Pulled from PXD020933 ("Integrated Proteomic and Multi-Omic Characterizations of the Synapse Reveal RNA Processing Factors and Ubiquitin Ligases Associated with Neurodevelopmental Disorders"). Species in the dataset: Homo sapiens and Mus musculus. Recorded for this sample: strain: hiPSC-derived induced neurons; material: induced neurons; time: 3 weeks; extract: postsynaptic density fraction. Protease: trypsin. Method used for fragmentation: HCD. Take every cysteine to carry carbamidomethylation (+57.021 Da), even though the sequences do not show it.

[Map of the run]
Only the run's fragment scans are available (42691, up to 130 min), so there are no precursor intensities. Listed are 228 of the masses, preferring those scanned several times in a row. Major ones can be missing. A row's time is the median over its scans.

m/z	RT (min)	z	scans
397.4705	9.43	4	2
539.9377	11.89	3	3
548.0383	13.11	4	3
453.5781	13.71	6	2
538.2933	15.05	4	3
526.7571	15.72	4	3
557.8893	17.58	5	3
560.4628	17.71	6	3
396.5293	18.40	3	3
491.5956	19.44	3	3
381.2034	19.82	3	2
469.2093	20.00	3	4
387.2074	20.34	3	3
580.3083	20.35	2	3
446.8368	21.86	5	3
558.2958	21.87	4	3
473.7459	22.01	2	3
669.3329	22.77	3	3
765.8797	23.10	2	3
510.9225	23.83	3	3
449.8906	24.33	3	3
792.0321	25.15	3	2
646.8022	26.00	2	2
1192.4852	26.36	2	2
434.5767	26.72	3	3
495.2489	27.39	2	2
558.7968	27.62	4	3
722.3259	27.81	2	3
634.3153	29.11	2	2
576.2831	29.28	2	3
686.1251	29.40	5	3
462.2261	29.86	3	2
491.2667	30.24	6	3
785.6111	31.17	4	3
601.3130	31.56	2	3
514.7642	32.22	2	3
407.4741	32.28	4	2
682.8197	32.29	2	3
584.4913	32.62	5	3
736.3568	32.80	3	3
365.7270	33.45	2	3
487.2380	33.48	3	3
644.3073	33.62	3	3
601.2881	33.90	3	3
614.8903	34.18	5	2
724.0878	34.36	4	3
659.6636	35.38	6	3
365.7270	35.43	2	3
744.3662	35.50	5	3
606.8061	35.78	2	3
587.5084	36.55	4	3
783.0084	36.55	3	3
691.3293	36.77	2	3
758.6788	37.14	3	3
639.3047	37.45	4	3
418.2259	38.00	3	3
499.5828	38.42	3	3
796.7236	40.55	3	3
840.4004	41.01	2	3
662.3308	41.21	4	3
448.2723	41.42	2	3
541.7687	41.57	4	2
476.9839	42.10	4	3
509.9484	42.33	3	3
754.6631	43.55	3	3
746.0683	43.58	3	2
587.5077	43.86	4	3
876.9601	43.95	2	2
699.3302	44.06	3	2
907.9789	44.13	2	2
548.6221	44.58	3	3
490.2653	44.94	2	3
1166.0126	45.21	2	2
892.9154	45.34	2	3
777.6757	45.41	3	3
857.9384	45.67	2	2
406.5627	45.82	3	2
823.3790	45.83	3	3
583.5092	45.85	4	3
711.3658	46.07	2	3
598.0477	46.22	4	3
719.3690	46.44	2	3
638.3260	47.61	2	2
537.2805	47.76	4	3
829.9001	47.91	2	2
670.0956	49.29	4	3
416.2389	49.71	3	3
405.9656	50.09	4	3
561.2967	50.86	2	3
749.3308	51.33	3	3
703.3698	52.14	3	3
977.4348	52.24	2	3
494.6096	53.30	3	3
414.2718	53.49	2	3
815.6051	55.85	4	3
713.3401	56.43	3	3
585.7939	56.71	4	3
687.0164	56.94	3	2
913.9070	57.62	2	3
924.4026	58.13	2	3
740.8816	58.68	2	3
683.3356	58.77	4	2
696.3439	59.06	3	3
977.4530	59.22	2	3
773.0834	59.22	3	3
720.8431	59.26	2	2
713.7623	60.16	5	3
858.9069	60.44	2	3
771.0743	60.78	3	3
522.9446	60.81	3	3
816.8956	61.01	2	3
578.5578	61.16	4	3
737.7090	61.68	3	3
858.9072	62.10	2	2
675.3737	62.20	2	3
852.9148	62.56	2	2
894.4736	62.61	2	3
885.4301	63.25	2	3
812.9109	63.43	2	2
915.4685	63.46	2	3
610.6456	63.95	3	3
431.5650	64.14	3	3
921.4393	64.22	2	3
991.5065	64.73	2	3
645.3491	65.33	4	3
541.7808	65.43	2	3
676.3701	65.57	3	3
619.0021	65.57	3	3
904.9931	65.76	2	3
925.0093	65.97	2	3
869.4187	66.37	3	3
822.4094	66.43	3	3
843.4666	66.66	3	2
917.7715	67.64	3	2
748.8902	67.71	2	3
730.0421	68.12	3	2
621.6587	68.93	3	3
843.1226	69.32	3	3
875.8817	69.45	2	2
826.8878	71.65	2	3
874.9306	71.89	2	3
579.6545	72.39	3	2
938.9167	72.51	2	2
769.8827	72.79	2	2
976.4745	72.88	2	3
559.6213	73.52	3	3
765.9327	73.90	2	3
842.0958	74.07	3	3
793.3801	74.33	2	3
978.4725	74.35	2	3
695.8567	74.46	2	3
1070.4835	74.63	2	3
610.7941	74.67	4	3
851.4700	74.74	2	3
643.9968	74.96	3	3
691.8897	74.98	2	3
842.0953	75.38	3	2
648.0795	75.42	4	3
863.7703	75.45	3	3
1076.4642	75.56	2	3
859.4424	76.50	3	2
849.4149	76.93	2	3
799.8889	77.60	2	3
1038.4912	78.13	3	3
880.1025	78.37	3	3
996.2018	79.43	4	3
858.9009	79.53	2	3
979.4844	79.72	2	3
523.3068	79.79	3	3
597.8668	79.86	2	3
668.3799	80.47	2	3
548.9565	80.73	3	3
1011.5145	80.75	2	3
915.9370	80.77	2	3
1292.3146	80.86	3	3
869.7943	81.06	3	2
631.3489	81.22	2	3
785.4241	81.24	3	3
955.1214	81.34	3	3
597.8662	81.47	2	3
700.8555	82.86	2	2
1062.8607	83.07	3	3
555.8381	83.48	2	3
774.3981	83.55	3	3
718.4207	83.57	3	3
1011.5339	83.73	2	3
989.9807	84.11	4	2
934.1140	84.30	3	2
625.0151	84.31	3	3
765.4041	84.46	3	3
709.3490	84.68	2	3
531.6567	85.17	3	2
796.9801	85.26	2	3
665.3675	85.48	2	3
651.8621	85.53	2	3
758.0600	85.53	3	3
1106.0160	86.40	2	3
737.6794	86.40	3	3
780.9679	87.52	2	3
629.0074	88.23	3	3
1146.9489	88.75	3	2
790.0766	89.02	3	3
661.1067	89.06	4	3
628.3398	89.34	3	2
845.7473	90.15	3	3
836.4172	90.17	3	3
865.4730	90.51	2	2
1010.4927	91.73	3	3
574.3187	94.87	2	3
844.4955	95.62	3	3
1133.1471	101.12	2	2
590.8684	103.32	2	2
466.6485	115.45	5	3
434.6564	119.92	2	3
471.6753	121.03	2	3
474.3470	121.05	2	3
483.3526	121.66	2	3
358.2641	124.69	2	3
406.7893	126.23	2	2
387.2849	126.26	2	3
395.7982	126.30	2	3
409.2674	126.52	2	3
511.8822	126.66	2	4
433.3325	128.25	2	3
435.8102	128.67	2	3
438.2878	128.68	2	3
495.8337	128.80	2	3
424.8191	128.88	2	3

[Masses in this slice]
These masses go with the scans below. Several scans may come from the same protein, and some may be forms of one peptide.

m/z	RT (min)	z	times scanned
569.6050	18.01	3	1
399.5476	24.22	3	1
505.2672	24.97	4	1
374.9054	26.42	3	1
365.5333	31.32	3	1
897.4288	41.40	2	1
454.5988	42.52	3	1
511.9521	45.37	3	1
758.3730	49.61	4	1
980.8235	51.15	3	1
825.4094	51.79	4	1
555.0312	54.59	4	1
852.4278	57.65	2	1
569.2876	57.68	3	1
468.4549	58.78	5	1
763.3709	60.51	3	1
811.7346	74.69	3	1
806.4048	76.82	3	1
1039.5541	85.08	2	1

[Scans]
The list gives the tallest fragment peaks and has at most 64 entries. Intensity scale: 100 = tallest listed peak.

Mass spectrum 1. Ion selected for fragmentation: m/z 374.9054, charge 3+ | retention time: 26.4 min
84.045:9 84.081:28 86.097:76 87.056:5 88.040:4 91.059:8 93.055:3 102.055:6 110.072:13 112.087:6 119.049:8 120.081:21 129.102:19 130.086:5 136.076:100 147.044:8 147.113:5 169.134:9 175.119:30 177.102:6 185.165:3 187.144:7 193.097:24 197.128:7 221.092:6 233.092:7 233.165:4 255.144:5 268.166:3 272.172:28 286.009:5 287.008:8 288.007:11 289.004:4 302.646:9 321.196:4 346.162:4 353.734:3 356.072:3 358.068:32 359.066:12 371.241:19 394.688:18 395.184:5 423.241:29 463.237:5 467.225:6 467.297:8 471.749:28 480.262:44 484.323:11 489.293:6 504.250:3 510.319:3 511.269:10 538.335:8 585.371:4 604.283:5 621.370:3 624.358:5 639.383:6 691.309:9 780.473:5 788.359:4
Best hit: KPVAAATIVPR (99%)
Assignments: immonium L/I = 86.097, y1 = 175.119, y2 = 272.172, immonium K-NH3 = 84.081, y3 = 371.241, y4 = 484.323, b5 = 467.297, b6 = 538.335, immonium R-NH3 = 112.087, b7 = 639.383, y10-NH3^2 = 489.293, y2-NH3 = 255.144, y8-H2O = 780.473, y5 = 585.371, b7-H2O = 621.370, int PVA = 268.166

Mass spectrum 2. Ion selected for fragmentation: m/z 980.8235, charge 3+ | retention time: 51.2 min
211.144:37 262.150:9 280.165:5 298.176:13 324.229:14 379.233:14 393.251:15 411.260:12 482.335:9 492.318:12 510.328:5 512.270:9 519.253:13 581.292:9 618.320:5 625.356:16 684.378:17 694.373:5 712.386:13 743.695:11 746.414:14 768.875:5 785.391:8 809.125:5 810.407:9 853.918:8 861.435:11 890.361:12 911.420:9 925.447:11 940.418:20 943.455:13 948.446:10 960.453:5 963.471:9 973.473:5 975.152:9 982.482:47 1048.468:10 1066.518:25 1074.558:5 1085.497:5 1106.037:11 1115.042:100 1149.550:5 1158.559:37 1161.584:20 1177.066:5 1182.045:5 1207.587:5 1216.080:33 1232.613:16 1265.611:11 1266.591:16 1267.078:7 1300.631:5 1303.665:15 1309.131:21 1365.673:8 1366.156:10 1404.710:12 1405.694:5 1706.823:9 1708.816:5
Best hit: LPISVDSPPAAADSNTTAASNVDKVQESR (99%)
Assignments: y22^2 = 1115.042, y19^2 = 982.482, b2 = 211.144, y23^2 = 1158.559, y24^2 = 1216.080, y21^2 = 1066.518, y26^2 = 1309.131, y10 = 1161.584, y11 = 1232.613, b6 = 625.356, y12 = 1303.665, b4-H2O = 393.251, y6 = 746.414, b3 = 324.229, b7 = 712.386, y4 = 519.253, int PIS = 298.176, b5-H2O = 492.318, b4 = 411.260, y13 = 1404.710, y7 = 861.435, y25^2 = 1265.611, y22-H2O^2 = 1106.037, a5 = 482.335, y16 = 1706.823, y2 = 262.150, y10^2 = 581.292, y15^2 = 810.407, y17^2 = 911.420, parent-NH3^3 = 975.152, int PISVD = 512.270, y16^2 = 853.918, y27^2 = 1365.673, y28-NH3^2 = 1405.694, int PIS-H2O = 280.165, y26-NH3^2 = 1300.631, y9 = 1074.558, y5 = 618.320, y19-H2O^2 = 973.473, b7-H2O = 694.373, b5 = 510.328, y23-H2O^2 = 1149.550, b18 = 1708.816

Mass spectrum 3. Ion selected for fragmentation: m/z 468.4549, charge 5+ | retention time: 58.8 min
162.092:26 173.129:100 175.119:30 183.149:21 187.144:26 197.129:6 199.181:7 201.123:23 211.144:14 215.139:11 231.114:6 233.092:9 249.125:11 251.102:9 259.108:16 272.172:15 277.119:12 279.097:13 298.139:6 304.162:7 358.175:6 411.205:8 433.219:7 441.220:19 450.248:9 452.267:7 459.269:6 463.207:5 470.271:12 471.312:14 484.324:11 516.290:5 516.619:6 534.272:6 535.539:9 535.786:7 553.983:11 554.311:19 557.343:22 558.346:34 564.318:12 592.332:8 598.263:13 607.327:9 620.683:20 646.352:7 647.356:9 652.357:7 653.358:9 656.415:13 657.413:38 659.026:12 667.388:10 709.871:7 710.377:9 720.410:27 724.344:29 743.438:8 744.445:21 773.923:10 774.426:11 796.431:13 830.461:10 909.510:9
Best hit: SLYDSLIKDHEKLELLHER (99%)
Assignments: a2 = 173.129, y1 = 175.119, b2 = 201.123, y15^3 = 620.683, y4 = 554.311, y3 = 441.220, y6 = 796.431, y16^3 = 659.026, y12^2 M+1 = 774.426, y13^3 = 553.983, y12^2 = 773.923, y5 = 667.388, y13^2 = 830.461, y7 = 909.510, y11^2 M+1 = 710.377, y10^2 = 652.357, y2 = 304.162, y11^2 = 709.871, y12^3 = 516.290

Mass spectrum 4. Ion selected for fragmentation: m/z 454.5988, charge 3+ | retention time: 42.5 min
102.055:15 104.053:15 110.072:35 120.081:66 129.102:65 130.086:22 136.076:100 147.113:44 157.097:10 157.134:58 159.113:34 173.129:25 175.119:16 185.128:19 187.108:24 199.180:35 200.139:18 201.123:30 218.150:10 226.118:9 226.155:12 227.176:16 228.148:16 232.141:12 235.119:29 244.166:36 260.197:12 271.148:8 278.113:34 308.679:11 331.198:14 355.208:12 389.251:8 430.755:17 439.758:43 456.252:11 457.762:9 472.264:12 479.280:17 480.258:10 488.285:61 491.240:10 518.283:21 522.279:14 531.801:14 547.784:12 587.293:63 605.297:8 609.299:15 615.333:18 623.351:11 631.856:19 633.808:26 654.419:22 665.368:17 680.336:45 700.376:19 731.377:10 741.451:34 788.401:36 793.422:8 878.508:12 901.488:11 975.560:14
Best hit: VSLSPHSPLLSPK (99%)
Assignments: y1-H2O = 129.102, y9^2 = 488.285, y1 = 147.113, y8^2 = 439.758, y2 = 244.166, immonium H = 110.072, a2 = 159.113, y7 = 741.451, b2 = 187.108, y1-NH3 = 130.086, y6 = 654.419, y12^2 = 631.856, y9-H2O^2 = 479.280, y8-H2O^2 = 430.755, y3 = 331.198, y10^2 = 531.801, y9 = 975.560, y8 = 878.508, y2-H2O = 226.155, y12-NH3^2 = 623.351, y3-H2O^2 = 157.097
Likely co-fragmented peptide: RAPFDLFENKK/3 at m/z 455.58, with y3 = 389.251, b4 = 472.264, b5 = 587.293, b6 = 700.376

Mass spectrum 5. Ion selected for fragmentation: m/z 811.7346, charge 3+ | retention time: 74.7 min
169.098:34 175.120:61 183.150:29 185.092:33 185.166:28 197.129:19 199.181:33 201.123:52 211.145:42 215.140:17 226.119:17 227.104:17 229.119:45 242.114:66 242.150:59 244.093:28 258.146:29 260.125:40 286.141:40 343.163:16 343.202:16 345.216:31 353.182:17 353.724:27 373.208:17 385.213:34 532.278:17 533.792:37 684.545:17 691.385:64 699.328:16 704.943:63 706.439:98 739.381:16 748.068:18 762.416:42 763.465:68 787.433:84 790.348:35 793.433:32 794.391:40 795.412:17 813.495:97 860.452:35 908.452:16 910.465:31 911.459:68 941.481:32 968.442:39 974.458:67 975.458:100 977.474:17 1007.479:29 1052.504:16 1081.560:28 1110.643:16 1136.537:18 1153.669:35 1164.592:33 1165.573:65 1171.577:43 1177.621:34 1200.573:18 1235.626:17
Best hit: IQQLESELQDLEM(+15.99)ENQTLQK (90%)
Assignments: b2 = 242.150, y13-H2O^2 = 794.391, y7 = 860.452, b8 = 941.481, y8 = 1007.479, y2-NH3 = 258.146, y9 = 1136.537, b3-NH3 = 353.182

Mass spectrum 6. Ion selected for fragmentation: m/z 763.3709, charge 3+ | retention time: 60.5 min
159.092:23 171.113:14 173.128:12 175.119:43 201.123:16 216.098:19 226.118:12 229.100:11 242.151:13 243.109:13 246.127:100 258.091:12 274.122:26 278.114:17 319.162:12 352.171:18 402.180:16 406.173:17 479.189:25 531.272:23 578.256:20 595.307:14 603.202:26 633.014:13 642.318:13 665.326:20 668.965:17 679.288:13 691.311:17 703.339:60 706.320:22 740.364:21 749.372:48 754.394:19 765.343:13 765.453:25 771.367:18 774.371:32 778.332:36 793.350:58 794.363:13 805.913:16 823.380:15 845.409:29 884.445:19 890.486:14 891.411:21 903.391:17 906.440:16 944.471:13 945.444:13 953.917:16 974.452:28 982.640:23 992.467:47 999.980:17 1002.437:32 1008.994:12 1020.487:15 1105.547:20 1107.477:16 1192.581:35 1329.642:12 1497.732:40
Best hit: GLQAQDGTVSWAVEAAPQTSDR isolated at M+1 (90%)
Assignments: y6 = 703.339, y1 = 175.119, y7 = 774.371, y8 = 845.409, y9 = 974.452, immonium W = 159.092, b8 = 771.367, y6^2 = 352.171, b2 = 171.113

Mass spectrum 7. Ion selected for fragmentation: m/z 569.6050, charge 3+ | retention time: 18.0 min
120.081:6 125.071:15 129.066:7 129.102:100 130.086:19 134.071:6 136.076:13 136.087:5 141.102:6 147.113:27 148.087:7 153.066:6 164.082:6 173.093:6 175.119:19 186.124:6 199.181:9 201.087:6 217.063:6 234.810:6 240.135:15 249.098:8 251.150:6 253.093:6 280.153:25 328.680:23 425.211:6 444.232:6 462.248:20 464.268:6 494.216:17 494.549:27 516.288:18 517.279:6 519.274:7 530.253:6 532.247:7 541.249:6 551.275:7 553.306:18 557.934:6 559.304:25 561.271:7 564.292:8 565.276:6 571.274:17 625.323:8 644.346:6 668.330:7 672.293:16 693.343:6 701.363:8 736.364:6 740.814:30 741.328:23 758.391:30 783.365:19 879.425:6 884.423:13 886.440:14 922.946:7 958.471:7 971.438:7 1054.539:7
Best hit: LLHDEQSTDDSRYK (99%)
Assignments: y1-H2O = 129.102, y12^2 = 740.814, y1 = 147.113, y12^3 M+1 = 494.549, y1-NH3 = 130.086, y6 = 783.365, y4 = 553.306, y12^3 = 494.216, y11^2 = 672.293, b4^2 = 240.135, immonium Y = 136.076, y7 = 884.423, a2 = 199.181, y5 = 668.330, y8 = 971.438, b6 = 736.364, y9-H2O^2 = 541.249

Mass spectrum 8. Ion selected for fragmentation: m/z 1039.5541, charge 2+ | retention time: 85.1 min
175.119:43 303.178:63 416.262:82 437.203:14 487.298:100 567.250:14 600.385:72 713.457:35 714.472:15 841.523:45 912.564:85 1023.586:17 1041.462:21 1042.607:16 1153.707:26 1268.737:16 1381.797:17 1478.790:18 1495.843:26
Best hit: (-17.03)-QLETQNNNLQAQILALQR (99%)
Assignments: y4 = 487.298, y8 = 912.564, y3 = 416.262, y5 = 600.385, y2 = 303.178, y7 = 841.523, y1 = 175.119, y13 = 1495.843, y10 = 1153.707, y12 = 1381.797, y9-NH3 = 1023.586, b4-H2O = 437.203

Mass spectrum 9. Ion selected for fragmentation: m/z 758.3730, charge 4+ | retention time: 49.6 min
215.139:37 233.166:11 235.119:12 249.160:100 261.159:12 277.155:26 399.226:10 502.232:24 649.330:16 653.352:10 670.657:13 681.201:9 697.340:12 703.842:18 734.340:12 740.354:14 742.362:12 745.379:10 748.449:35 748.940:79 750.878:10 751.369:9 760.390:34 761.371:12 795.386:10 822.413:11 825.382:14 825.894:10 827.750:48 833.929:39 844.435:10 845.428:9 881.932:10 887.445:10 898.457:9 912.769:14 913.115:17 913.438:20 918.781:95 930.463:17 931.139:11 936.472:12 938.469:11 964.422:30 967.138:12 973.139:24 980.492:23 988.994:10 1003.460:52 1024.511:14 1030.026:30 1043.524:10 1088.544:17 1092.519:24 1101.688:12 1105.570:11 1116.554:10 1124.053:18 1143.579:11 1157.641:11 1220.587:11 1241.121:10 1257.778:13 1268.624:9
Best hit: LYSGEPHAQATLLQDSVQKTEEESGGGAK (99%)
Assignments: a2 = 249.160, y27^3 = 918.781, y24^3 = 827.750, int TL = 215.139, y10 = 964.422, b2 = 277.155, y28^3 = 973.139, y11 = 1092.519, y19-NH3^2 = 980.492, y22^2 = 1124.053, y14^2 = 703.842, y21^2 = 1088.544, y16^2 = 825.382, y20^2 = 1024.511, int PH = 235.119, y8 = 734.340, y18^2 = 938.469, y12 = 1220.587, y17^2 = 881.932, y23^3 = 795.386, y24^2 = 1241.121, y19^2 = 988.994, b12 = 1268.624

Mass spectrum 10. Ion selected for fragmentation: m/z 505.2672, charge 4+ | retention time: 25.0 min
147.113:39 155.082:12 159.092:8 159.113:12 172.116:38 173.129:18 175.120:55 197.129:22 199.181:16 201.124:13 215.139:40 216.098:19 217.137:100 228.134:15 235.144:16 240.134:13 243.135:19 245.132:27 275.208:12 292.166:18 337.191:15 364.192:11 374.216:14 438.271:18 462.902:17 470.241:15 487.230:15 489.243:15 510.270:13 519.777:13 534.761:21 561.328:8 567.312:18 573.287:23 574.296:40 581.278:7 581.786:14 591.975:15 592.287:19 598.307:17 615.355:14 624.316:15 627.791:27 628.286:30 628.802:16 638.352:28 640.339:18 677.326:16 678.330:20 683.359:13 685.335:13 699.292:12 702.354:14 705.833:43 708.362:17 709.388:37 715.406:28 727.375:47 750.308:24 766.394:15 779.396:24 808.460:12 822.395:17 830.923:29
Best hit: MLLENKNHETVAAEYKK (99%)
Assignments: a2 = 217.137, y1 = 147.113, y6 = 709.388, y14^2 = 830.923, y5 = 638.352, b2 = 245.132, y4 = 567.312, y3 = 438.271, y13^2 = 766.394, y15^3 = 591.975, y9^2 = 519.777, y7 = 808.460, y2 = 275.208

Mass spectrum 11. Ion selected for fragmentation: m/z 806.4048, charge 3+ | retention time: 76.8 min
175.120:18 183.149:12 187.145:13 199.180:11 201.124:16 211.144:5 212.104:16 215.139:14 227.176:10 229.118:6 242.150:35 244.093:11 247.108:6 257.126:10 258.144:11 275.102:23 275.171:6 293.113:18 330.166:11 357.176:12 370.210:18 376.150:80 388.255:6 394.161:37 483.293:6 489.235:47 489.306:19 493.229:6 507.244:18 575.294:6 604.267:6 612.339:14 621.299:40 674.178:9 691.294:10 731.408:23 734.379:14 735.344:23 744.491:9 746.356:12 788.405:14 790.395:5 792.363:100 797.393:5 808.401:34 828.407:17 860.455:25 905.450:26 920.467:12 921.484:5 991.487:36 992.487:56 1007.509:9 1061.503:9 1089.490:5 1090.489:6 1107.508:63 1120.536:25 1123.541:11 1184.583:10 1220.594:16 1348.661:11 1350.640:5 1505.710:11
Compared with scan 5, this peptide measures about 15.99 Da lighter. Recurring here: scan 5's b2 and y7. Moved by the same mass: that scan's y8 to 991.487, y9 to 1120.536.
Best hit: IQQLESELQDLEMENQTLQK (99%)
Assignments: y8 = 991.487, b2 = 242.150, y7 = 860.455, y9 = 1120.536, y6 = 731.408, y4 = 489.306, b3 = 370.210, b7 = 828.407, b5 = 612.339, int LQD = 357.176, int LES = 330.166, y2-NH3 = 258.144, y11 = 1348.661, b10 = 1184.583, y3 = 388.255, b4 = 483.293, y2 = 275.171

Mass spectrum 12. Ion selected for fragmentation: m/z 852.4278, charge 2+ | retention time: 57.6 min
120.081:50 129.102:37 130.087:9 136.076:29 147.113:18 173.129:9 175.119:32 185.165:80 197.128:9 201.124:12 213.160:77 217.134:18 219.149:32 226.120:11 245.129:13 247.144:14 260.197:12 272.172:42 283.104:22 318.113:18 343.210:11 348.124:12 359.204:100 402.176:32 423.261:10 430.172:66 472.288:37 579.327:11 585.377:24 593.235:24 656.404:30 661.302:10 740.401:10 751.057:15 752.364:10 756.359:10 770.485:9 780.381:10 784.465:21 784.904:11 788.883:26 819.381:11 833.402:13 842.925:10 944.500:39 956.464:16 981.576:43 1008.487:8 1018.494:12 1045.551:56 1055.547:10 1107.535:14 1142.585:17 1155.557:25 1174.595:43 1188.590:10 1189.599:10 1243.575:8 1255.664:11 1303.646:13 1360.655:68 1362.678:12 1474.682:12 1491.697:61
Best hit: IVMGEETCQALLSPR (99%)
Assignments: y3 = 359.204, a2 = 185.165, b2 = 213.160, y12 = 1360.655, y13 = 1491.697, y9 = 1045.551, y10 = 1174.595, y2 = 272.172, y8 = 944.500, y4 = 472.288, y1 = 175.119, y6 = 656.404, y5 = 585.377, y7 = 784.465, int MGE = 318.113, y11 = 1303.646, y13-NH3 = 1474.682, int LS = 201.124, int LS-CO = 173.129

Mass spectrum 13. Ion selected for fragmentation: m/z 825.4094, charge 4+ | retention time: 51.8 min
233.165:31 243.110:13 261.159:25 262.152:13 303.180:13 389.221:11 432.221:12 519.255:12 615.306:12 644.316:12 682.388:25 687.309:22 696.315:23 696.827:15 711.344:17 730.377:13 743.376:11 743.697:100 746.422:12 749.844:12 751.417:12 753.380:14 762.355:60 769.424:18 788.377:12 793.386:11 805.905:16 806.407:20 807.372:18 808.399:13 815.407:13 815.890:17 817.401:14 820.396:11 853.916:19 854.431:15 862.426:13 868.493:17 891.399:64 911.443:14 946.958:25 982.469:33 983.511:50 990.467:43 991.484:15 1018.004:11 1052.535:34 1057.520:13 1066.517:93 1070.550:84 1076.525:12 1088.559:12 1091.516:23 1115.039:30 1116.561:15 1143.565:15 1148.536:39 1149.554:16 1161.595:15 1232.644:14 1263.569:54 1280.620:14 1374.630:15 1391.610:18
Relative to scan 2, the neutral mass is about 358.16 Da heavier. Recurring here: that scan's y2, y4, y6, y10, y16^2, y19^2, y21^2 and y22^2. Shifted by that mass: scan 2's b3 to 682.388 (b6 here), b4 to 769.424 (b7 here), b5 to 868.493 (b8 here), b6 to 983.511 (b9 here), b7 to 1070.550 (b10 here).
Best hit: DSRLPISVDSPPAAADSNTTAASNVDKVQESR (99%)
Assignments: y22^3 = 743.697, y21^2 = 1066.517, b10 = 1070.550, b9 = 983.511, b10-H2O = 1052.535, y19^2 = 982.469, y22^2 = 1115.039, y18^2 = 946.958, b6 = 682.388, y16^2 = 853.916, b7 = 769.424, y21^3 = 711.344, b8 = 868.493, y23-H2O^2 = 1149.554, y10 = 1161.595, y10-H2O = 1143.565, y17^2 = 911.443, y14^2 = 753.380, y11 = 1232.644, y2 = 262.152, y9-NH3 = 1057.520, b15-H2O^2 = 730.377, b16-NH3^2 = 788.377, y4 = 519.255, b7-H2O = 751.417, y6 = 746.422, y20^2 = 1018.004

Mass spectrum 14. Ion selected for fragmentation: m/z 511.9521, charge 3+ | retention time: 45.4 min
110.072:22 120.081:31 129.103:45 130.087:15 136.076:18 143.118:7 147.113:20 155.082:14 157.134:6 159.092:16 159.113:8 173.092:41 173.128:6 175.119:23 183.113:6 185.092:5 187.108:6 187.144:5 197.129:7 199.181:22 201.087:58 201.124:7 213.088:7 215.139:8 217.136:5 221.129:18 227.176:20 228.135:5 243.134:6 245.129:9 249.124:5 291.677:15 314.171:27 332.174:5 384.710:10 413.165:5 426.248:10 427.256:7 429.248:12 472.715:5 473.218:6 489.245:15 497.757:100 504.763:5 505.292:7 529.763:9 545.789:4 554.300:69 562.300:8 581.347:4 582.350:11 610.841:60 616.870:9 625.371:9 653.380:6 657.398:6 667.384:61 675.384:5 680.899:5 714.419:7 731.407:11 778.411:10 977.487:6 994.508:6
Best hit: AELLLPEADRPGPR (99%)
Assignments: y9^2 = 497.757, y10^2 = 554.300, y12^2 = 667.384, y11^2 = 610.841, b2 = 201.087, a2 = 173.092, b3 = 314.171, y1 = 175.119, int LL-CO = 199.181, int LL = 227.176, y5^2 = 291.677, y9-NH3^2 = 489.245, int PG = 155.082, y5 = 582.350, y7^2 = 384.710, y4 = 426.248, int EL-CO = 215.139, b4 = 427.256, y9-NH3 = 977.487, y9 = 994.508, int EL = 243.134, int PEAD = 413.165

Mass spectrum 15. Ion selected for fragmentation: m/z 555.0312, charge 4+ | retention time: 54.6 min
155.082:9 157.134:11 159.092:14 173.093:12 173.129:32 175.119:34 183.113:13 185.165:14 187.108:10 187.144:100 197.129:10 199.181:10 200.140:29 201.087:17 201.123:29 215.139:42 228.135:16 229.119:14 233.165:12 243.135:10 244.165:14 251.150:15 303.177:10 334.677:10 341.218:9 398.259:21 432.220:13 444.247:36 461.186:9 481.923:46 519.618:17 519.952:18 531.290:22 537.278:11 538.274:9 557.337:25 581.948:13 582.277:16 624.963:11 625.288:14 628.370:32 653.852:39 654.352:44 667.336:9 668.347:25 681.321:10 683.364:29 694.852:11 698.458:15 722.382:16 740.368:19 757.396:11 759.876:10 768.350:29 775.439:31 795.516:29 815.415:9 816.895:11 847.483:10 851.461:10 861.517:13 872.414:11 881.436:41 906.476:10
Best hit: TLLEQNMESKDLFHVEQR (99%)
Assignments: a2 = 187.144, b2 = 215.139, int SKDL = 444.247, y1 = 175.119, y5 = 668.347, y4 = 531.290, y3 = 432.220, y14-NH3^2 = 872.414, y13^2 = 816.895, y12^2 = 759.876, y2 = 303.177, y5^2 = 334.677, b2-H2O = 197.129, y6 = 815.415

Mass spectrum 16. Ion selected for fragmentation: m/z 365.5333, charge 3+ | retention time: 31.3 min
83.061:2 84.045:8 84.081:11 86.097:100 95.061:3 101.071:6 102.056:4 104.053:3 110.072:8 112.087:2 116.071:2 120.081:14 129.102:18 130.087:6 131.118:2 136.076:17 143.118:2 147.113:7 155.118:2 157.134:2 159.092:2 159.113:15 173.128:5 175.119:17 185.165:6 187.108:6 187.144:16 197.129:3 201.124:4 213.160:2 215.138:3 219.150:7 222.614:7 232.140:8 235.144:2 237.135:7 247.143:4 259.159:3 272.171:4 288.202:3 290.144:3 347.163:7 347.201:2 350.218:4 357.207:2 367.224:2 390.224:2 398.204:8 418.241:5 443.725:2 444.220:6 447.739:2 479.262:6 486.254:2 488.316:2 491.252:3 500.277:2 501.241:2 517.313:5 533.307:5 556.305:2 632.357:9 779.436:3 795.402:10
Best hit: LSVYDVKDR (99%)
Assignments: immonium L/I = 86.097, immonium Y = 136.076, y1 = 175.119, int SV-CO = 159.113, immonium K-NH3 = 84.081, y6 = 795.402, y6^2 = 398.204, int SV = 187.108, y4 = 517.313, y3 = 418.241, a2 = 173.128, b2 = 201.124, y4^2 = 259.159, y2 = 290.144, y8^2 = 491.252, immonium R-NH3 = 112.087, y7^2 = 447.739
Likely co-fragmented peptide: VHIEIGPDGR/3 at m/z 364.87, with y2 = 232.140, b2 = 237.135, b3 = 350.218, y4 = 444.220, b4 = 479.262, y5 = 501.241

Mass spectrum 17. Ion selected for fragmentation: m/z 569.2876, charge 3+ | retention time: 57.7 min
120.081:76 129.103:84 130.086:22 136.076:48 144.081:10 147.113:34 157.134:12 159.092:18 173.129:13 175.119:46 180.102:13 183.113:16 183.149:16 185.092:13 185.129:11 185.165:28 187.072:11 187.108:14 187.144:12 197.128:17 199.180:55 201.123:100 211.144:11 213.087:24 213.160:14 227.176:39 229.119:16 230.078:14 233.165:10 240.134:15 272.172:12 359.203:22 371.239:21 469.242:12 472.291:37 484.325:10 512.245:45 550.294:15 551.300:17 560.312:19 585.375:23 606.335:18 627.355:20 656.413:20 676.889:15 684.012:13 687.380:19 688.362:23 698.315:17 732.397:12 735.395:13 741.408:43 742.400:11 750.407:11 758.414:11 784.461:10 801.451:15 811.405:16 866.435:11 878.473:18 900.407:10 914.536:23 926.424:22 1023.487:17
Best hit: IVMGEETCQALLSPR isolated at M+2 (99%)
Assignments: y1 = 175.119, b5-H2O = 512.245, y4 = 472.291, a2 = 185.165, y5 = 585.375, y3 = 359.203, y6 = 656.413, b2 = 213.160, y3^2 = 180.102, y2 = 272.172, y7 = 784.461

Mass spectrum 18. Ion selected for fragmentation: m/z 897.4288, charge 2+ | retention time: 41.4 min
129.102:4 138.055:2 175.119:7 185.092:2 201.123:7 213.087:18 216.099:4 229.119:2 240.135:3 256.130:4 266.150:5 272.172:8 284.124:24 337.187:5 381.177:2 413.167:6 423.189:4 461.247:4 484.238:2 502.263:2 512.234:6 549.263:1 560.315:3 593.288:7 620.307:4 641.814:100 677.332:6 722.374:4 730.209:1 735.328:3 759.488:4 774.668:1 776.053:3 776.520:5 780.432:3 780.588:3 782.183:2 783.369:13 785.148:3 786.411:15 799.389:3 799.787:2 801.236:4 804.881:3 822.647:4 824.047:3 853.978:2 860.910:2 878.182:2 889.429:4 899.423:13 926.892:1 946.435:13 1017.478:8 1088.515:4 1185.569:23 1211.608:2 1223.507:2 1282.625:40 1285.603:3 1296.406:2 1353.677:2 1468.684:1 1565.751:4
Best hit: EVPDAPPAACPEVSQAR (99%)
Assignments: y12^2 = 641.814, y12 = 1282.625, int PDA = 284.124, y11 = 1185.569, int PD = 213.087, y7 = 786.411, y8 = 946.435, y15^2 = 783.369, y9 = 1017.478, a2 = 201.123, y1 = 175.119, y11^2 = 593.288, b5 = 512.234, y13^2 = 677.332, int APPA = 337.187, int APP = 266.150, y10 = 1088.515, y4 = 461.247, y15 = 1565.751, int SQ = 216.099, b4-H2O = 423.189, int PAA = 240.135, y5 = 560.315, a5 = 484.238, int PD-CO = 185.092, int PDAP = 381.177, b2 = 229.119, int PDAPPA = 549.263, y14 = 1468.684

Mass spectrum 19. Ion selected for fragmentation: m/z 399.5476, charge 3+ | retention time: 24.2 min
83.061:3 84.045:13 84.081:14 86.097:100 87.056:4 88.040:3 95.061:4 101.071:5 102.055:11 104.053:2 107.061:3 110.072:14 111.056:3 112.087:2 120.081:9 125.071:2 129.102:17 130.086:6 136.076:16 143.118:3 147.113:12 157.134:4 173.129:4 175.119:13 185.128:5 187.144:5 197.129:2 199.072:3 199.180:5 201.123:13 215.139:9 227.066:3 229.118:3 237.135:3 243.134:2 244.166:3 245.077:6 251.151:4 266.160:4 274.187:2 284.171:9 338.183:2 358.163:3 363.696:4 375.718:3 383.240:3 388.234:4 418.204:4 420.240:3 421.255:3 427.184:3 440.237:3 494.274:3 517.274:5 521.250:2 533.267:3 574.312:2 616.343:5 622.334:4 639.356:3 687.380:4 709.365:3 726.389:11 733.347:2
Best hit: IEDLSQQVHK (99%)
Assignments: immonium L/I = 86.097, y1-H2O = 129.102, immonium K-NH3 = 84.081, immonium H = 110.072, immonium E-H2O = 84.045, int LS = 201.123, y1 = 147.113, immonium E = 102.055, y6 = 726.389, a2 = 215.139, y2 = 284.171, y1-NH3 = 130.086, int ED = 245.077, immonium Q = 101.071, y6^2 = 363.696, y5-NH3 = 622.334, int LS-CO = 173.129, y2-H2O = 266.160, y9-H2O^2 = 533.267, y6-NH3 = 709.365, y5 = 639.356, y3 = 383.240, y7^2 = 420.240, b3 = 358.163, int VH = 237.135, int ED-H2O = 227.066, int DL = 229.118, immonium D = 88.040, y4-NH3 = 494.274, b2 = 243.134

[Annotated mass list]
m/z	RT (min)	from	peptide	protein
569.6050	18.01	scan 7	LLHDEQSTDDSRYK	CCDC88A
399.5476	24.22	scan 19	IEDLSQQVHK	NACAD
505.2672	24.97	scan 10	MLLENKNHETVAAEYKK	CCDC88A
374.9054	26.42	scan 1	KPVAAATIVPR	NACAD
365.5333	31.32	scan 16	LSVYDVKDR	INPP4A
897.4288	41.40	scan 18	EVPDAPPAACPEVSQAR	NACAD
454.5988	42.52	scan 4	VSLSPHSPLLSPK	NACAD
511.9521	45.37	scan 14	AELLLPEADRPGPR	NACAD
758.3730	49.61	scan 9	LYSGEPHAQATLLQDSVQKTEEESGGGAK	NACAD
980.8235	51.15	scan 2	LPISVDSPPAAADSNTTAASNVDKVQESR	CCDC88A
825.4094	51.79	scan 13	DSRLPISVDSPPAAADSNTTAASNVDKVQESR	CCDC88A
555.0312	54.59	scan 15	TLLEQNMESKDLFHVEQR	CCDC88A
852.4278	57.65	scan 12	IVMGEETCQALLSPR	NACAD
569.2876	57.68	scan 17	IVMGEETCQALLSPR isolated at M+2	NACAD
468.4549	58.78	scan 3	SLYDSLIKDHEKLELLHER	CCDC88A
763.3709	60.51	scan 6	GLQAQDGTVSWAVEAAPQTSDR isolated at M+1	NACAD
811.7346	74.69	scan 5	IQQLESELQDLEM(+15.99)ENQTLQK	CCDC88A
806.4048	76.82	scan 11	IQQLESELQDLEMENQTLQK	CCDC88A
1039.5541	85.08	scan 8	(-17.03)-QLETQNNNLQAQILALQR	CCDC88A

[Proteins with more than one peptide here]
- Scans 1, 4, 6, 9, 12, 14, 17, 18 and 19: 8 peptides of NAC-alpha domain-containing protein 1 (NACAD, O15069). These scans cover residues 8-21, 119-133, 404-454, 578-588, 1102-1118, 1297-1309 and 1469-1478 of its 1562 residues.
- Scans 2, 3, 5, 7, 8, 10, 11, 13 and 15: 8 peptides of Girdin (CCDC88A, Q3V6T2). These scans cover residues 779-798, 942-955, 1071-1088, 1151-1169, 1226-1242, 1340-1357 and 1828-1859 of its 1871 residues.